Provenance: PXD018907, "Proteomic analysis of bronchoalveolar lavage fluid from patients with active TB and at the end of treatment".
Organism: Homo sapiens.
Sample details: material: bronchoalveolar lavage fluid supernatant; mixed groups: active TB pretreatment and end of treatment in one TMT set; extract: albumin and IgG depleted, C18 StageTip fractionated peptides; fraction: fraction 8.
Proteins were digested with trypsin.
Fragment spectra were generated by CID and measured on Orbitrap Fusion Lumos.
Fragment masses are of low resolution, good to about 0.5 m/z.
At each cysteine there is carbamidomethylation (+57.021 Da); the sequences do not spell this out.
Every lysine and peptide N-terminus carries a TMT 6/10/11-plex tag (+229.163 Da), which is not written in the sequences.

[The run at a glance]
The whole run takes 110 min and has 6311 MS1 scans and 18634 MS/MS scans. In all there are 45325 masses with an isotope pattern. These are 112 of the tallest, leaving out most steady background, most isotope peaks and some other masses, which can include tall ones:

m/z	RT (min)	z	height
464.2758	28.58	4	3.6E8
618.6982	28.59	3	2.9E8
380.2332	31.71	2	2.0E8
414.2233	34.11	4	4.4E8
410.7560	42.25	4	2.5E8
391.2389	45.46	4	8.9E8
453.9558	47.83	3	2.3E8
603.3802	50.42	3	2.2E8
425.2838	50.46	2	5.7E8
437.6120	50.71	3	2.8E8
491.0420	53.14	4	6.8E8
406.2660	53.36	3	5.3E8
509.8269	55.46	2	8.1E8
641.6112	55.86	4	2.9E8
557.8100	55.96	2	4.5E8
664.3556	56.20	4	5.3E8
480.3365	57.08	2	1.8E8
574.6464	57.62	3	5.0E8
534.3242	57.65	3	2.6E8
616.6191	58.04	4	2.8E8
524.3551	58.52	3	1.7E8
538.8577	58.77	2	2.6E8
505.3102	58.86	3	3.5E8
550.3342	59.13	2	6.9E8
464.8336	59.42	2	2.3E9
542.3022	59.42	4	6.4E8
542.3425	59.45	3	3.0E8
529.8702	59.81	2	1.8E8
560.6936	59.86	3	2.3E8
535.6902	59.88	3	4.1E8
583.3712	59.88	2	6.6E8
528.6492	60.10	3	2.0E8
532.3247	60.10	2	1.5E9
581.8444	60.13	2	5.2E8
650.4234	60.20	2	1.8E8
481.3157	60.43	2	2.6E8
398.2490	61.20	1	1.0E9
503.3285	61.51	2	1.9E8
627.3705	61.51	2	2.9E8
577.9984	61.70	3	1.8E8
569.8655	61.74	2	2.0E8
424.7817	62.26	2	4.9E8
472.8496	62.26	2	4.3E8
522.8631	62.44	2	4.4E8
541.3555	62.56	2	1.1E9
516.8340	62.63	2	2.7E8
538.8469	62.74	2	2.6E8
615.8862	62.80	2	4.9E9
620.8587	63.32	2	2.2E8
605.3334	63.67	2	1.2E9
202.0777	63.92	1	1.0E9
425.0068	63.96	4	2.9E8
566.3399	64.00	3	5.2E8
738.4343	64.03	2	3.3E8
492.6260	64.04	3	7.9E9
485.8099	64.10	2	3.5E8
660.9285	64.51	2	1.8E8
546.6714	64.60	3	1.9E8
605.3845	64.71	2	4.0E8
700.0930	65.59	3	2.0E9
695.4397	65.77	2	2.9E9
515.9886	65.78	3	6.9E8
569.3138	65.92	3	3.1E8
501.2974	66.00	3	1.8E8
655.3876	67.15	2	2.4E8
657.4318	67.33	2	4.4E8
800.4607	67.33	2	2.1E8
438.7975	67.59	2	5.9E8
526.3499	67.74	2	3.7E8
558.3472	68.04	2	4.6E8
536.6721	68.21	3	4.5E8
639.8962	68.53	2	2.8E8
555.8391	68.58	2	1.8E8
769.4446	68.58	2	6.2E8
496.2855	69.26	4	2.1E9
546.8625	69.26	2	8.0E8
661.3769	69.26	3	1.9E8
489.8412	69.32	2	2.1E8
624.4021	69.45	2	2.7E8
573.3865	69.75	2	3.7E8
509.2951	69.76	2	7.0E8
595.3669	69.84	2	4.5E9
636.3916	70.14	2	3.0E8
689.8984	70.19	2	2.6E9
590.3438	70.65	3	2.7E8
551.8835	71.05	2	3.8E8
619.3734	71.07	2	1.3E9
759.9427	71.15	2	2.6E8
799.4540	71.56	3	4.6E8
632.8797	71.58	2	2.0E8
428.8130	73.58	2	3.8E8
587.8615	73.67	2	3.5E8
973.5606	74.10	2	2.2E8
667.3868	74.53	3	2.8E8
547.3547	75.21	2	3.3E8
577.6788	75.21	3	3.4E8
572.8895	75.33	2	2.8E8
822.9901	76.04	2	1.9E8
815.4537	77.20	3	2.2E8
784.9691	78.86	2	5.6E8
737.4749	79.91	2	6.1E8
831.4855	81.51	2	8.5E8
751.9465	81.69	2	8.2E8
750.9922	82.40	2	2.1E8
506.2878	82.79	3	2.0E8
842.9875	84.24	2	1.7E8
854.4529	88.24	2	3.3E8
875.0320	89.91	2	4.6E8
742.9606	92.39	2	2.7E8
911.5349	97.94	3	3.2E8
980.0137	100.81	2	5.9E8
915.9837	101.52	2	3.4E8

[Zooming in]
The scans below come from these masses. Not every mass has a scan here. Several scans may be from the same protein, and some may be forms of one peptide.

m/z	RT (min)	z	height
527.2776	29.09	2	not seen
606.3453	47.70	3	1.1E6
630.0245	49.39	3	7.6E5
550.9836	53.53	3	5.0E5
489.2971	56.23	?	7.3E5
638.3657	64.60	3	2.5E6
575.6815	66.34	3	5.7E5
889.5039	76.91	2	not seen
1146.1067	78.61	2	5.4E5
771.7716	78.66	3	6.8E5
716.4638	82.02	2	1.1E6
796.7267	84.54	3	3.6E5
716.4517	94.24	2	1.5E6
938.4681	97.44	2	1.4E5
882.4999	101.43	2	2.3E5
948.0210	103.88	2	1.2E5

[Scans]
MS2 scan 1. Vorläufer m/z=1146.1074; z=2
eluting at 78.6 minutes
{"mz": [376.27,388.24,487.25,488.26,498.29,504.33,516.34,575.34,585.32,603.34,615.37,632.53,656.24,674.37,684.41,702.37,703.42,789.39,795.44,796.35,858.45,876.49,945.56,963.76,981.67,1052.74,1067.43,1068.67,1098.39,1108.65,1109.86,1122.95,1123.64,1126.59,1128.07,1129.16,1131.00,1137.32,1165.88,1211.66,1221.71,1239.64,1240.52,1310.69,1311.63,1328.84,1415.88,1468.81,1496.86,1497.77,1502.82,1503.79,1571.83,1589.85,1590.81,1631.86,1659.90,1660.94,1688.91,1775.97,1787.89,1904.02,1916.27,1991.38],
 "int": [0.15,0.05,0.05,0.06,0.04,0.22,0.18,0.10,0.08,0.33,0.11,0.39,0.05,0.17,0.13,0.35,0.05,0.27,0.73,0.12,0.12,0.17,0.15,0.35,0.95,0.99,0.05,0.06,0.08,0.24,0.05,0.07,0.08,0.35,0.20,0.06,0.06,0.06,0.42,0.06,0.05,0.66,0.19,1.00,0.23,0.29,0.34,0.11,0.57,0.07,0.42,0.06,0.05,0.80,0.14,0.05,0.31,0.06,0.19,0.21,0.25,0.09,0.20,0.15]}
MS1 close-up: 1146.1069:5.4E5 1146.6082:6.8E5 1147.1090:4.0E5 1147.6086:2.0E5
Peak identities:
- y1, 376.27
- b2, 388.24
- y2-NH3, 487.25
- a3, 488.26
- b3-H2O, 498.29
- y2, 504.33
- b3, 516.34
- a4, 575.34
- b4-H2O, 585.32
- b4, 603.34
- y3-NH3, 615.37
- y3, 632.53
- a5, 674.37
- b5-H2O, 684.41
- b5, 702.37
- b5 isotope, 703.42
- b6, 789.39
- y4, 795.44
- y4 isotope, 796.35
- b7-H2O, 858.45
- b7, 876.49
- b8-H2O, 945.56
- b8 or y5-H2O, 963.76
- y5, 981.67
- y6, 1052.74
- b9-H2O, 1108.65
- b9, 1126.59
- precursor-H2O++, 1137.32
- y7, 1165.88
- a10, 1211.66
- b10-H2O, 1221.71
- b10, 1239.64
- b10 isotope, 1240.52
- b11, 1310.69
- b11 isotope, 1311.63
- y8, 1328.84
- y9, 1415.88
- a12, 1468.81
- b12, 1496.86
- b12 isotope, 1497.77
- y10, 1502.82
- y10 isotope, 1503.79
- y11-H2O, 1571.83
- y11, 1589.85
- y11 isotope, 1590.81
- a13, 1631.86
- b13, 1659.90
- b13 isotope, 1660.94
- y12, 1688.91
- y13, 1775.97
- b14, 1787.89
- y14, 1904.02
Possible peptides:
- ASQSVSSSYLAWYQQK (near certain)
Protein: Immunoglobulin kappa variable 3-20 (IGKV3-20, P01619) (or a close relative)

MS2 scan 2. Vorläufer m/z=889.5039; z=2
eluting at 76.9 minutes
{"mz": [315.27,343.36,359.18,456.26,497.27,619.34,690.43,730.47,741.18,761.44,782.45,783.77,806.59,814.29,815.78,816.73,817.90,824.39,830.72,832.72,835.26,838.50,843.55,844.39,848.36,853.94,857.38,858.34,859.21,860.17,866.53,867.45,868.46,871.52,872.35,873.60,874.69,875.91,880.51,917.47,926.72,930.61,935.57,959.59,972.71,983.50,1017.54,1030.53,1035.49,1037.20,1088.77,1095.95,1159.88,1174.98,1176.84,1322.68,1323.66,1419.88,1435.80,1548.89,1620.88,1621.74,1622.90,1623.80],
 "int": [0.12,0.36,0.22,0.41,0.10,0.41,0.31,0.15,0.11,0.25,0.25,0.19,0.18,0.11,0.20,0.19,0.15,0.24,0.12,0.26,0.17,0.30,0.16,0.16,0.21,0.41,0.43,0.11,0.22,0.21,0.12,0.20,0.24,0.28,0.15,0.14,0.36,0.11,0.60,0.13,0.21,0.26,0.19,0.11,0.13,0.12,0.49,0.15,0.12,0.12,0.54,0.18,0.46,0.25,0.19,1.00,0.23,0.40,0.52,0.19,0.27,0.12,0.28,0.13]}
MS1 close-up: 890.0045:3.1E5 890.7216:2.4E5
Peak identities:
- a1, 315.27
- b1, 343.36
- y3, 359.18
- b2, 456.26
- y5-H2O, 497.27
- b3, 619.34
- b4, 690.43
- y7, 730.47
- b5, 761.44
- b6-H2O, 830.72
- y8, 843.55
- b6, 848.36
- precursor-H2O++, 880.51
- b7-H2O, 917.47
- y9, 930.61
- b7, 935.57
- y10, 1017.54
- b8-H2O, 1030.53
- y11, 1088.77
- y12, 1159.88
- b9, 1176.84
- y13, 1322.68
- y13 isotope, 1323.66
- b12, 1419.88
- y14, 1435.80
Possible peptides:
- LIYAASSLQSGVPSR (near certain)
Protein: Immunoglobulin kappa variable 1-6 (IGKV1-6, A0A0C4DH72) (or a close relative)

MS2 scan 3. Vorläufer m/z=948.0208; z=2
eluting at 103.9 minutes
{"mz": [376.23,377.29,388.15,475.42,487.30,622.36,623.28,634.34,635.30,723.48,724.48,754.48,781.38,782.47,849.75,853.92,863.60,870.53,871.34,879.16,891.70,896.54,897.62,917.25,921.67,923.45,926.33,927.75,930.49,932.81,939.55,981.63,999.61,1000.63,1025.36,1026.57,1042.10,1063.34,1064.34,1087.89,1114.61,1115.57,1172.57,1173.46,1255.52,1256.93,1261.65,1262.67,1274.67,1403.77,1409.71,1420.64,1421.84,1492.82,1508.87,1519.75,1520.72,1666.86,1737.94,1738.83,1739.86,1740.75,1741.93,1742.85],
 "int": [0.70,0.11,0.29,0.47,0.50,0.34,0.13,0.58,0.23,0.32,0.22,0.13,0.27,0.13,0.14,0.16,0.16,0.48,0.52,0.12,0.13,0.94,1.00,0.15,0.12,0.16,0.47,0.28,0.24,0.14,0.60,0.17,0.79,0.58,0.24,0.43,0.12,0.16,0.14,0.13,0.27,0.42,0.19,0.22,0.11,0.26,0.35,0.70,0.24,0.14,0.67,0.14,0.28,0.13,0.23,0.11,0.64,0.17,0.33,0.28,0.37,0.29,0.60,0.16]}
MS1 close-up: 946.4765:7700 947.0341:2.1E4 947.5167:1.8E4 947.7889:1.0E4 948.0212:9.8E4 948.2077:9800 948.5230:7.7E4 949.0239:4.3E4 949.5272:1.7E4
Peak identities:
- y1, 376.23
- y1 isotope, 377.29
- b2, 388.15
- y2, 475.42
- b3, 487.30
- y3, 622.36
- y3 isotope, 623.28
- b4, 634.34
- b4 isotope, 635.30
- y4, 723.48
- y10++, 754.48
- b5, 781.38
- b5 isotope, 782.47
- y5, 870.53
- b6, 896.54
- y6-H2O, 981.63
- y6, 999.61
- y6 isotope, 1000.63
- b7, 1025.36
- y7, 1114.61
- b8, 1172.57
- b9-H2O, 1255.52
- y8, 1261.65
- b10, 1420.64
- b11, 1519.75
Possible peptides:
- GTVFFDEFTFVK (near certain)
Protein: Pantetheinase (VNN1, O95497)

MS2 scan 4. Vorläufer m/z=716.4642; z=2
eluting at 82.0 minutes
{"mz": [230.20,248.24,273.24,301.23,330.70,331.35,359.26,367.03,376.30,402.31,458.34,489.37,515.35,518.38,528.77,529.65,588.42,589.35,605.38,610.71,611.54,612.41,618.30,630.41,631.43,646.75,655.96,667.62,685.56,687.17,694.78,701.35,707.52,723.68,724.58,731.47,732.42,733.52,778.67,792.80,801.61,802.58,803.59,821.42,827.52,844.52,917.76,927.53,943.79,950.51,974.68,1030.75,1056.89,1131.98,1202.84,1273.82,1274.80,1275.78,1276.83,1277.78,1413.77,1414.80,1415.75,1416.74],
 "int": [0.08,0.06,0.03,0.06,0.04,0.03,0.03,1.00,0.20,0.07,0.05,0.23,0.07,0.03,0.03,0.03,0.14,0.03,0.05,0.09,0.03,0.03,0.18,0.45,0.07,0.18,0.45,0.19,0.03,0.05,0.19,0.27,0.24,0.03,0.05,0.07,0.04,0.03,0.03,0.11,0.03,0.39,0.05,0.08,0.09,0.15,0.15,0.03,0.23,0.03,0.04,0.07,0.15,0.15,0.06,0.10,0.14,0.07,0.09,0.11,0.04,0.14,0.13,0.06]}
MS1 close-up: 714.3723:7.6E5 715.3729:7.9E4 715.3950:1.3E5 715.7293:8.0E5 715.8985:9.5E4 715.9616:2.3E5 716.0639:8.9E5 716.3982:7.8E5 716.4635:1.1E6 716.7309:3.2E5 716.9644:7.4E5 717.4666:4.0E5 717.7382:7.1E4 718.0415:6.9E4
Peak identities:
- a1, 273.24
- b1, 301.23
- y1-NH3, 359.26
- y1, 376.30
- b2, 402.31
- y2, 489.37
- b3, 515.35
- y3, 588.42
- y3 isotope, 589.35
- b4, 630.41
- b4 isotope, 631.43
- precursor-H2O++, 707.52
- b5, 731.47
- b5 isotope, 732.42
- y5, 802.58
- y5 isotope, 803.59
- b6-NH3, 827.52
- b6, 844.52
- y6, 917.76
- y7, 1030.75
Possible peptides:
- ATLDTLVLK (near certain)
Protein: Leucine-rich alpha-2-glycoprotein (LRG1, P02750)

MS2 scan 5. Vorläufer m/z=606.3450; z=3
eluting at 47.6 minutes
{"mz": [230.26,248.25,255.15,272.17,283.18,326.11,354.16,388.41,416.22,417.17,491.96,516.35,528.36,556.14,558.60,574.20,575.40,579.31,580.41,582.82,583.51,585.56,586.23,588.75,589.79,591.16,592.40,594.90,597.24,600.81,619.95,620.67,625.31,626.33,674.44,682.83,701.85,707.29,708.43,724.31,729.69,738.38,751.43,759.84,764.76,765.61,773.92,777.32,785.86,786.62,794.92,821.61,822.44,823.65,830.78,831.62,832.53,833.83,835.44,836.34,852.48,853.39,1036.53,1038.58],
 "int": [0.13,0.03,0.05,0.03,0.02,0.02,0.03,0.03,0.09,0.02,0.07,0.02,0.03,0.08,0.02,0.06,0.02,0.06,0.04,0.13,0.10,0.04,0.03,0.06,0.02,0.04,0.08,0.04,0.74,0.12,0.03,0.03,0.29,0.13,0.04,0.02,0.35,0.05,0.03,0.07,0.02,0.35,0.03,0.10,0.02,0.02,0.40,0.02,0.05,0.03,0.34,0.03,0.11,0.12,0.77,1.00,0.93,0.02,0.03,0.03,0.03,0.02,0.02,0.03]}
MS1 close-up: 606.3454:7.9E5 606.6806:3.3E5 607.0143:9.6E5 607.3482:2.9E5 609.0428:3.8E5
Peak identities:
- y2, 272.17
- b1, 416.22
- b1 isotope, 417.17
- y7++, 491.96
- y5, 528.36
- b2, 579.31
- b5++, 597.24
- y9++, 619.95
- y6, 625.31
- y6 isotope, 626.33
- y10++, 701.85
- b3, 707.29
- b3 isotope, 708.43
- b8++, 738.38
- b9++, 773.92
- b10++, 822.44
- b4, 835.44
Possible peptides:
- WYQQKPGQAPR (near certain)
Protein: Immunoglobulin kappa variable 3-20 (IGKV3-20, P01619) (or a close relative)

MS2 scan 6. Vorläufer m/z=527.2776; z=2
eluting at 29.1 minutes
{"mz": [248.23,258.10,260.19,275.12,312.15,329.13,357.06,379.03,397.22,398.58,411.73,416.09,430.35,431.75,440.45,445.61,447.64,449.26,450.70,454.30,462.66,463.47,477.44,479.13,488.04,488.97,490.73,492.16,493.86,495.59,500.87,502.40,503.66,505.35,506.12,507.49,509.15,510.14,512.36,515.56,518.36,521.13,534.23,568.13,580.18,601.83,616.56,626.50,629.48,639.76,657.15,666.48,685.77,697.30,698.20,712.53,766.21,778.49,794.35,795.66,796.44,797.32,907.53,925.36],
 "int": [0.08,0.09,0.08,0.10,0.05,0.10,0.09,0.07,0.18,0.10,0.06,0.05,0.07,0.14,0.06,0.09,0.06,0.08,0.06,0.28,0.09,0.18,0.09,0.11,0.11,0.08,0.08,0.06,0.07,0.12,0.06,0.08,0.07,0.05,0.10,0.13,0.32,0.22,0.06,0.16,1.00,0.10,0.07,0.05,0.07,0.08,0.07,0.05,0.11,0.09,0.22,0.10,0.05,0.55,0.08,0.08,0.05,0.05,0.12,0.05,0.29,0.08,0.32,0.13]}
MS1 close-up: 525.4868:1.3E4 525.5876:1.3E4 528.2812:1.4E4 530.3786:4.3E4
Peak identities: none made
Possible peptides: none found

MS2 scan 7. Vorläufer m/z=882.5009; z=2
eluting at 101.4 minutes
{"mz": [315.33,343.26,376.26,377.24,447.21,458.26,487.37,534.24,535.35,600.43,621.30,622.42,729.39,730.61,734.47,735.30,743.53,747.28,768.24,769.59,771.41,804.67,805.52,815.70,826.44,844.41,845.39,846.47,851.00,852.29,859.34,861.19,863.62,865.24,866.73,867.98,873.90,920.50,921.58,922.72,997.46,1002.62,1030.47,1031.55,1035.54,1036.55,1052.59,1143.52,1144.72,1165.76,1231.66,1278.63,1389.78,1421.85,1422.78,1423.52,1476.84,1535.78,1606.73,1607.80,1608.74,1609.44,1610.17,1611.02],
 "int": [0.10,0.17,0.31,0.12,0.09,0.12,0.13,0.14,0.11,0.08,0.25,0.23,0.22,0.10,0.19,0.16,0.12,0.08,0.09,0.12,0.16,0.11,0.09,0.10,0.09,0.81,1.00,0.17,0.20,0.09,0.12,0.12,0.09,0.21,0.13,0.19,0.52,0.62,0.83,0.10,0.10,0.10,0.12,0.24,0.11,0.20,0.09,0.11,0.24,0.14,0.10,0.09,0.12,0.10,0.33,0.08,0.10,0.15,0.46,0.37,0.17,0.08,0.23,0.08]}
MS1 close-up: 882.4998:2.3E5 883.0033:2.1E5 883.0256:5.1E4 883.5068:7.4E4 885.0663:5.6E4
Peak identities:
- a1, 315.33
- b1, 343.26
- y1, 376.26
- y2, 447.21
- b3, 487.37
- y3, 534.24
- b4, 600.43
- y4, 621.30
- b5, 729.39
- y5, 734.47
- b6-H2O, 826.44
- b6, 844.41
- y6, 920.50
- b7, 1030.47
- y7, 1035.54
- b8, 1143.52
- y11, 1421.85
Possible peptides:
- IGSLEDWLSSAK (near certain)
Protein: Probable cation-transporting ATPase 13A4 (ATP13A4, Q4VNC1)

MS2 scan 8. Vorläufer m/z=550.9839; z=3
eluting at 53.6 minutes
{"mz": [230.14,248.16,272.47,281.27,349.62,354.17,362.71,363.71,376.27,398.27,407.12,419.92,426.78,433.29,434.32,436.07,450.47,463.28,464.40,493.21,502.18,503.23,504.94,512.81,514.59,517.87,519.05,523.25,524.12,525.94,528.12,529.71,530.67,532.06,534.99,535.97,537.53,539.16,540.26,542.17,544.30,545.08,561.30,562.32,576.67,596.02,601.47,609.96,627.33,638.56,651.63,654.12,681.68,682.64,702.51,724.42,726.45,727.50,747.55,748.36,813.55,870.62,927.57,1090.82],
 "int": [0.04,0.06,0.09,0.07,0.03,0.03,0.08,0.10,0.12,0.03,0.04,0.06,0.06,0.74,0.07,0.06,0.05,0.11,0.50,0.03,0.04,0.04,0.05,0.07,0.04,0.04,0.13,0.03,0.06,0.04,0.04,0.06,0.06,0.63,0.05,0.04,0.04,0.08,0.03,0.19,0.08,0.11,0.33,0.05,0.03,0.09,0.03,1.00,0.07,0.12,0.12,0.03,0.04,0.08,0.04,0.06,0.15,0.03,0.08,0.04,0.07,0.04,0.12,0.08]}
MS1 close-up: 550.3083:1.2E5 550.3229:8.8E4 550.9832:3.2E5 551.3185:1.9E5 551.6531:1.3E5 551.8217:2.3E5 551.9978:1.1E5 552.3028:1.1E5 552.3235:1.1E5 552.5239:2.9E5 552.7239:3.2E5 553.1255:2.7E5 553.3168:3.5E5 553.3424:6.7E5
Peak identities:
- y4++, 362.71
- b4++, 363.71
- y1, 376.27
- y6++, 419.92
- y2, 433.29
- y2 isotope, 434.32
- y7++, 463.28
- b7++, 464.40
- y8++, 512.81
- y3-NH3, 544.30
- precursor-H2O+++, 545.08
- y3, 561.30
- y3 isotope, 562.32
- b9++, 609.96
- b3, 627.33
- b10++, 638.56
- y4, 724.42
- b4, 726.45
- b4 isotope, 727.50
- b5, 813.55
- b6, 870.62
- b7, 927.57
Possible peptides:
- HFLVSGGYQGK (near certain)
Protein: Protein THEMIS2 (THEMIS2, Q5TEJ8)

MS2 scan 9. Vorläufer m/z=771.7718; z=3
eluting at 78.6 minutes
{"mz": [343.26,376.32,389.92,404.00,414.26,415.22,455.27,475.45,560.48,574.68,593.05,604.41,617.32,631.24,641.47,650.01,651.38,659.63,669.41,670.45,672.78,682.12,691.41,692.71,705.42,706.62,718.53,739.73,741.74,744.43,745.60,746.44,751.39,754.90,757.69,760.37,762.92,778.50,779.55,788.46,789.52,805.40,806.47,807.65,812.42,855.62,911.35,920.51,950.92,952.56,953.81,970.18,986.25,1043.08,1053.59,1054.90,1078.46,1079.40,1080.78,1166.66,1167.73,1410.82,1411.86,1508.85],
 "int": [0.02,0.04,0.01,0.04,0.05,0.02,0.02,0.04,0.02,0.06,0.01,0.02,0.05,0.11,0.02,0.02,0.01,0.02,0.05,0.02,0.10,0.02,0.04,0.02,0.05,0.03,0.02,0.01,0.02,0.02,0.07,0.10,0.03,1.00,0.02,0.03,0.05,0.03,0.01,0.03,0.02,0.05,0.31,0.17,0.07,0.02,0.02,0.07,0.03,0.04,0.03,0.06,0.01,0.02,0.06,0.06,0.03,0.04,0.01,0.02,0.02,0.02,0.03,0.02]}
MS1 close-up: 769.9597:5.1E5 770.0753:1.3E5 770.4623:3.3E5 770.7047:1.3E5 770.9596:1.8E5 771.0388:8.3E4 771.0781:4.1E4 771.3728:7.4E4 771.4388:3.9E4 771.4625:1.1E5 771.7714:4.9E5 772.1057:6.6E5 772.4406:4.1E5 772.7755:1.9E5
Peak identities:
- b1, 343.26
- y1, 376.32
- b2, 414.26
- b2 isotope, 415.22
- y2, 475.45
- y3, 604.41
- b10++, 631.24
- b5, 669.41
- b5 isotope, 670.45
- b11-H2O++ or b11-NH3++, 672.78
- y4, 691.41
- b12++ or y11++, 754.90
- a6, 778.50
- y5, 805.40
- b6, 806.47
- b6 isotope, 807.65
- b13++, 812.42
- y6, 952.56
- y7, 1053.59
- y8, 1166.66
- y10, 1410.82
- b12, 1508.85
Possible peptides:
- LAPGTHPPFITFNSEVK (near certain)
Protein: Chloride intracellular channel protein 4 (CLIC4, Q9Y696)

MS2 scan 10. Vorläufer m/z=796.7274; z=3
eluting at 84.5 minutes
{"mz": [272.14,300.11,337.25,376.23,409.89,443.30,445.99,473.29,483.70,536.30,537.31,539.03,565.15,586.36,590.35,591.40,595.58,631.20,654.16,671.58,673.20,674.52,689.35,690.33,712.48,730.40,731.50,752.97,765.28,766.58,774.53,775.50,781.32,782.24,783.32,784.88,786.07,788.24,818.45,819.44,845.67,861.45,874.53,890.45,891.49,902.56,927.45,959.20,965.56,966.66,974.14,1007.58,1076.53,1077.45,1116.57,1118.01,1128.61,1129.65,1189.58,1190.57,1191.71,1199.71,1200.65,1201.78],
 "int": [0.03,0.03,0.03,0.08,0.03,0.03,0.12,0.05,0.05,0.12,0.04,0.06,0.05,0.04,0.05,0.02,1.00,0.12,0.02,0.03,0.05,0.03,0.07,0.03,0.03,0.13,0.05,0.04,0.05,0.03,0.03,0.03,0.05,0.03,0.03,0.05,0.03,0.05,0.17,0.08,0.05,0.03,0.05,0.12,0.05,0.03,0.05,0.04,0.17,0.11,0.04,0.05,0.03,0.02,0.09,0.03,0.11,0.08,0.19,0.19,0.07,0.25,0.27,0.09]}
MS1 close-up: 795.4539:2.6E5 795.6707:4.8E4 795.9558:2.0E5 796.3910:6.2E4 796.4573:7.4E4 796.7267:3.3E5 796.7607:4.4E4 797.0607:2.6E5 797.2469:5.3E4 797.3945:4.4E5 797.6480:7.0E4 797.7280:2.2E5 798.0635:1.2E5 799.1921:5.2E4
Peak identities:
- y1, 376.23
- b2, 443.30
- y5++, 445.99
- y2, 536.30
- y2 isotope, 537.31
- b3, 590.35
- y7++, 595.58
- y8++, 631.20
- b4, 689.35
- b4 isotope, 690.33
- y4, 730.40
- y4 isotope, 731.50
- b5, 818.45
- b5 isotope, 819.44
- y5, 890.45
- y5 isotope, 891.49
- b6, 965.56
- b6 isotope, 966.66
- y6, 1076.53
- b7, 1128.61
- b7 isotope, 1129.65
- y7, 1189.58
- b8, 1199.71
Possible peptides:
- NVFVEFYAP(ox)WCGHCK (likely)
- NVFVEFYAPW(ox)CGHCK (long shot)
The site of the modification is ambiguous.
Protein: Protein disulfide-isomerase (P4HB, P07237)

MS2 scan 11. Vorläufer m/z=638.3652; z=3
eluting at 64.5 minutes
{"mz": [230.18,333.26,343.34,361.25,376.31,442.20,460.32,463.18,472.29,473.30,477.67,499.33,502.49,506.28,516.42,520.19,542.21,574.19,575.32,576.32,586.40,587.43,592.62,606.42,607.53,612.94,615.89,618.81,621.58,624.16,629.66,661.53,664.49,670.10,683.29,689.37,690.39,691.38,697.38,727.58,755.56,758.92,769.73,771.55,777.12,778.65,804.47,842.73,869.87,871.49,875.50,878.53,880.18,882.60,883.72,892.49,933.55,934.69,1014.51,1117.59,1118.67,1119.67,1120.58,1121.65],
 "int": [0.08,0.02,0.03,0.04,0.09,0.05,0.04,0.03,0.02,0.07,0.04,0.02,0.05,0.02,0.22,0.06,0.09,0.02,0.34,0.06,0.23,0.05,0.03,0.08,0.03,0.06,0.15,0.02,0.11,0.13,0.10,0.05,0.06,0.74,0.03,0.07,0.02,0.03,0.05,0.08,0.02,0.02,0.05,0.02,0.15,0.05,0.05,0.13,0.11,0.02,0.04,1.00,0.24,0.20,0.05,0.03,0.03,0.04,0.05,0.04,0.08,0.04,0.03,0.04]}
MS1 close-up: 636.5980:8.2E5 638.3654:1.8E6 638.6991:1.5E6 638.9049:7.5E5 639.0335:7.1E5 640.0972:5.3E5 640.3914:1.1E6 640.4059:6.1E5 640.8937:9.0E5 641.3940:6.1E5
Peak identities:
- a1, 333.26
- b1, 361.25
- y1, 376.31
- b2, 460.32
- b6++, 516.42
- b3, 575.32
- b3 isotope, 576.32
- y3, 586.40
- y3 isotope, 587.43
- y8++, 612.94
- b9++, 664.49
- y9++, 670.10
- b4, 689.37
- b4 isotope, 690.39
- y10++, 727.58
- y11++, 777.12
- b5, 875.50
- y6, 882.60
- y6 isotope, 883.72
- b6-NH3, 1014.51
Possible peptides:
- MVDNWRPAQPLK (near certain)
Protein: Carbonic anhydrase 2 (CA2, P00918)

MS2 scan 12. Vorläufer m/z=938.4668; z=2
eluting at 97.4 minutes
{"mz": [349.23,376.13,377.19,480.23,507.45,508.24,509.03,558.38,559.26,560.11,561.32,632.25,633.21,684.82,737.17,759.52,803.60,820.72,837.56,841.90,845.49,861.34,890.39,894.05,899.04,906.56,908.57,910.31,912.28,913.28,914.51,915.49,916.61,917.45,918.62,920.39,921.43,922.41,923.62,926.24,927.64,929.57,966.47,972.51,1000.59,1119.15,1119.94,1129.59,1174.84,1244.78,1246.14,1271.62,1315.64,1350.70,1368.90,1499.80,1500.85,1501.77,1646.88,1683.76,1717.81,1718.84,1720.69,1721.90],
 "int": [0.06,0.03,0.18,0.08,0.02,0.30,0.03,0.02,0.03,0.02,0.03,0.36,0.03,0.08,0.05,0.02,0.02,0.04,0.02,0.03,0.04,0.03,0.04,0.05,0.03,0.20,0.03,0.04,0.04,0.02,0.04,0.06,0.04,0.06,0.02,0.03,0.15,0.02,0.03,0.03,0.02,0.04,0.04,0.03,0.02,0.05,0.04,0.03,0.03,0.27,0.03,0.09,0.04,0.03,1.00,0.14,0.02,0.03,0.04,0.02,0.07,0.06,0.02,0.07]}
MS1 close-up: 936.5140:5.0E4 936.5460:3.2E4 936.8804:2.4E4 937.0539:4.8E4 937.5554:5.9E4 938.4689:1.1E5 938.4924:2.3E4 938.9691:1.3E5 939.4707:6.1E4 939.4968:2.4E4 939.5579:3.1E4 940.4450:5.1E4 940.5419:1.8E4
Peak identities:
- a1, 349.23
- b1, 377.19
- a2, 480.23
- b2, 508.24
- y4, 561.32
- y5, 632.25
- y5 isotope, 633.21
- y11++, 684.82
- b5, 803.60
- y7, 910.31
- precursor-H2O++, 929.57
- b6, 966.47
- b7, 1129.59
- b8, 1244.78
- y10, 1271.62
- b9, 1315.64
- y11-H2O, 1350.70
- y11, 1368.90
- y12, 1499.80
- y12 isotope, 1500.85
- b10, 1501.77
- b12-H2O, 1683.76
Possible peptides:
- FMPPTYYDAWSLR (near certain)
Protein: Annexin A7 (ANXA7, P20073)

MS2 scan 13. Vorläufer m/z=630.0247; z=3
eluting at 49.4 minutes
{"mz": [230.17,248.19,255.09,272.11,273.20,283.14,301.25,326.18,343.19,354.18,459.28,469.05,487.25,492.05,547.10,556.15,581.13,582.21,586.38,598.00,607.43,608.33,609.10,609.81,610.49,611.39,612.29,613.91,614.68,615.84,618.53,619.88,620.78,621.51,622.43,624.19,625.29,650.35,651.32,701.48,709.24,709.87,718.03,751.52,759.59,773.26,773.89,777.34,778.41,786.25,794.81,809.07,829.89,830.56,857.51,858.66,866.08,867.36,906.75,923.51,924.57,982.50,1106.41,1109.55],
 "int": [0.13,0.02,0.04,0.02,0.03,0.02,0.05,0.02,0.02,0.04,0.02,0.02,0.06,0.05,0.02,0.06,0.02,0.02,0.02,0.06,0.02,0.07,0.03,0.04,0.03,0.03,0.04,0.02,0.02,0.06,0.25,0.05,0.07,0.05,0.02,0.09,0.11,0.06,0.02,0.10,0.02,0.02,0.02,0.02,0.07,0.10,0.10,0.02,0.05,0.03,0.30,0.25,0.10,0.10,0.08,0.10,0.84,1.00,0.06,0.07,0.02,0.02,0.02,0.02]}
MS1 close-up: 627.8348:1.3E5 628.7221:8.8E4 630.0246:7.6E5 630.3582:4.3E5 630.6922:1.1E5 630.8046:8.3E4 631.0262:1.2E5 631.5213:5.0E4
Against scan 5, the neutral mass is about 71.04 Da heavier. The peaks in common include scan 5's y2, y6, y7++, y9++ and y10++. Moved by the same mass, divided by the ion's charge: scan 5's b1 to 487.25 (b2 here), b2 to 650.35 (b3 here), b3 to 778.41 (b4 here), b8++ to 773.89 (b9++ here), b9++ to 809.07 (b10++ here).
Peak identities:
- y2-NH3, 255.09
- y2, 272.11
- a1, 273.20
- b1, 301.25
- b2, 487.25
- y7++, 492.05
- y9++, 619.88
- precursor-H2O+++, 624.19
- y6, 625.29
- b3, 650.35
- b3 isotope, 651.32
- y10++, 701.48
- b9++, 773.89
- b4, 778.41
- y11++, 794.81
- b10++, 809.07
- b11++, 857.51
- y7, 982.50
Possible peptides:
- AWYQQKPGQAPR (near certain)
Protein: Immunoglobulin kappa variable 3-20 (IGKV3-20, P01619) (or a close relative)

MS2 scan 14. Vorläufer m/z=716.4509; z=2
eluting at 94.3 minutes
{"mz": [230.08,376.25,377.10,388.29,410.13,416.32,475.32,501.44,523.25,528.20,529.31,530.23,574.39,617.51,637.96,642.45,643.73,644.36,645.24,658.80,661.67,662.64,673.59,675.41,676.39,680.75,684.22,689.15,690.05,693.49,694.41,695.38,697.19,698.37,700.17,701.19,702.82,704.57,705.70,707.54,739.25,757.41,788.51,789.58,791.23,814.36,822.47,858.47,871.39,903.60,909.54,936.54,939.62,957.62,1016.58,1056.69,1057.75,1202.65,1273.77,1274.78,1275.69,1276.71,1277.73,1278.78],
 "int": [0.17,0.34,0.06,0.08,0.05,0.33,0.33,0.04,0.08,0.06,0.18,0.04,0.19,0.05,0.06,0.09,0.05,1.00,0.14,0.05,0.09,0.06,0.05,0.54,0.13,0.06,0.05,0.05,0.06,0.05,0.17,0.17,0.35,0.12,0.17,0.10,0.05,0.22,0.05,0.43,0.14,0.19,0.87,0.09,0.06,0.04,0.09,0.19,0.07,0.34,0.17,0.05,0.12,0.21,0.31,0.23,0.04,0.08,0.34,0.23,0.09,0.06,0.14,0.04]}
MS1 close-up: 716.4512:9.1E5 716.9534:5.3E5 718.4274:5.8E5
Peak identities:
- y1, 376.25
- y1 isotope, 377.10
- a1, 388.29
- b1, 416.32
- y2, 475.32
- a2, 501.44
- b2, 529.31
- b2 isotope, 530.23
- y3, 574.39
- b3, 644.36
- b3 isotope, 645.24
- y4, 675.41
- y4 isotope, 676.39
- precursor-H2O++, 707.54
- b4, 757.41
- y5, 788.51
- y5 isotope, 789.58
- b5, 858.47
- y6, 903.60
- b6-H2O, 939.62
- b6, 957.62
- y7, 1016.58
- b7, 1056.69
- b7 isotope, 1057.75
Possible peptides:
- WLDLTVVK (near certain)
Protein: Protein THEMIS2 (THEMIS2, Q5TEJ8)

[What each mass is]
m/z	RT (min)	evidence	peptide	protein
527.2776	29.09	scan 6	unknown	-
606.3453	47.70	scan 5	WYQQKPGQAPR	IGKV3-20 (or a close relative)
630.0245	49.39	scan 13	AWYQQKPGQAPR	IGKV3-20 (or a close relative)
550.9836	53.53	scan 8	HFLVSGGYQGK	THEMIS2
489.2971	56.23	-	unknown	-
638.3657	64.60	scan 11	MVDNWRPAQPLK	CA2
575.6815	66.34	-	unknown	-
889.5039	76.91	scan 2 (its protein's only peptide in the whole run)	LIYAASSLQSGVPSR	IGKV1-6 (or a close relative) (rests on one peptide)
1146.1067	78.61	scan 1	ASQSVSSSYLAWYQQK	IGKV3-20 (or a close relative)
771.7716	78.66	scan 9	LAPGTHPPFITFNSEVK	CLIC4
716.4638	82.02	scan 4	ATLDTLVLK	LRG1
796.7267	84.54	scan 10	NVFVEFYAP(ox)WCGHCK (site uncertain)	P4HB
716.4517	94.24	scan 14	WLDLTVVK	THEMIS2
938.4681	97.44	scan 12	FMPPTYYDAWSLR	ANXA7
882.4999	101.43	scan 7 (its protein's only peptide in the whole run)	IGSLEDWLSSAK	ATP13A4 (rests on one peptide)
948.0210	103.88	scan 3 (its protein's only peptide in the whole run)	GTVFFDEFTFVK	VNN1 (rests on one peptide)

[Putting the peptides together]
- Scans 1, 5 and 13: 3 peptides of Immunoglobulin kappa variable 3-20 (IGKV3-20, P01619). These scans cover residues 45-66 of its 116 residues. Each could also come from a close relative.
- Scans 8 and 14: 2 peptides of Protein THEMIS2 (THEMIS2, Q5TEJ8). These scans cover residues 313-323 and 504-511 of its 643 residues.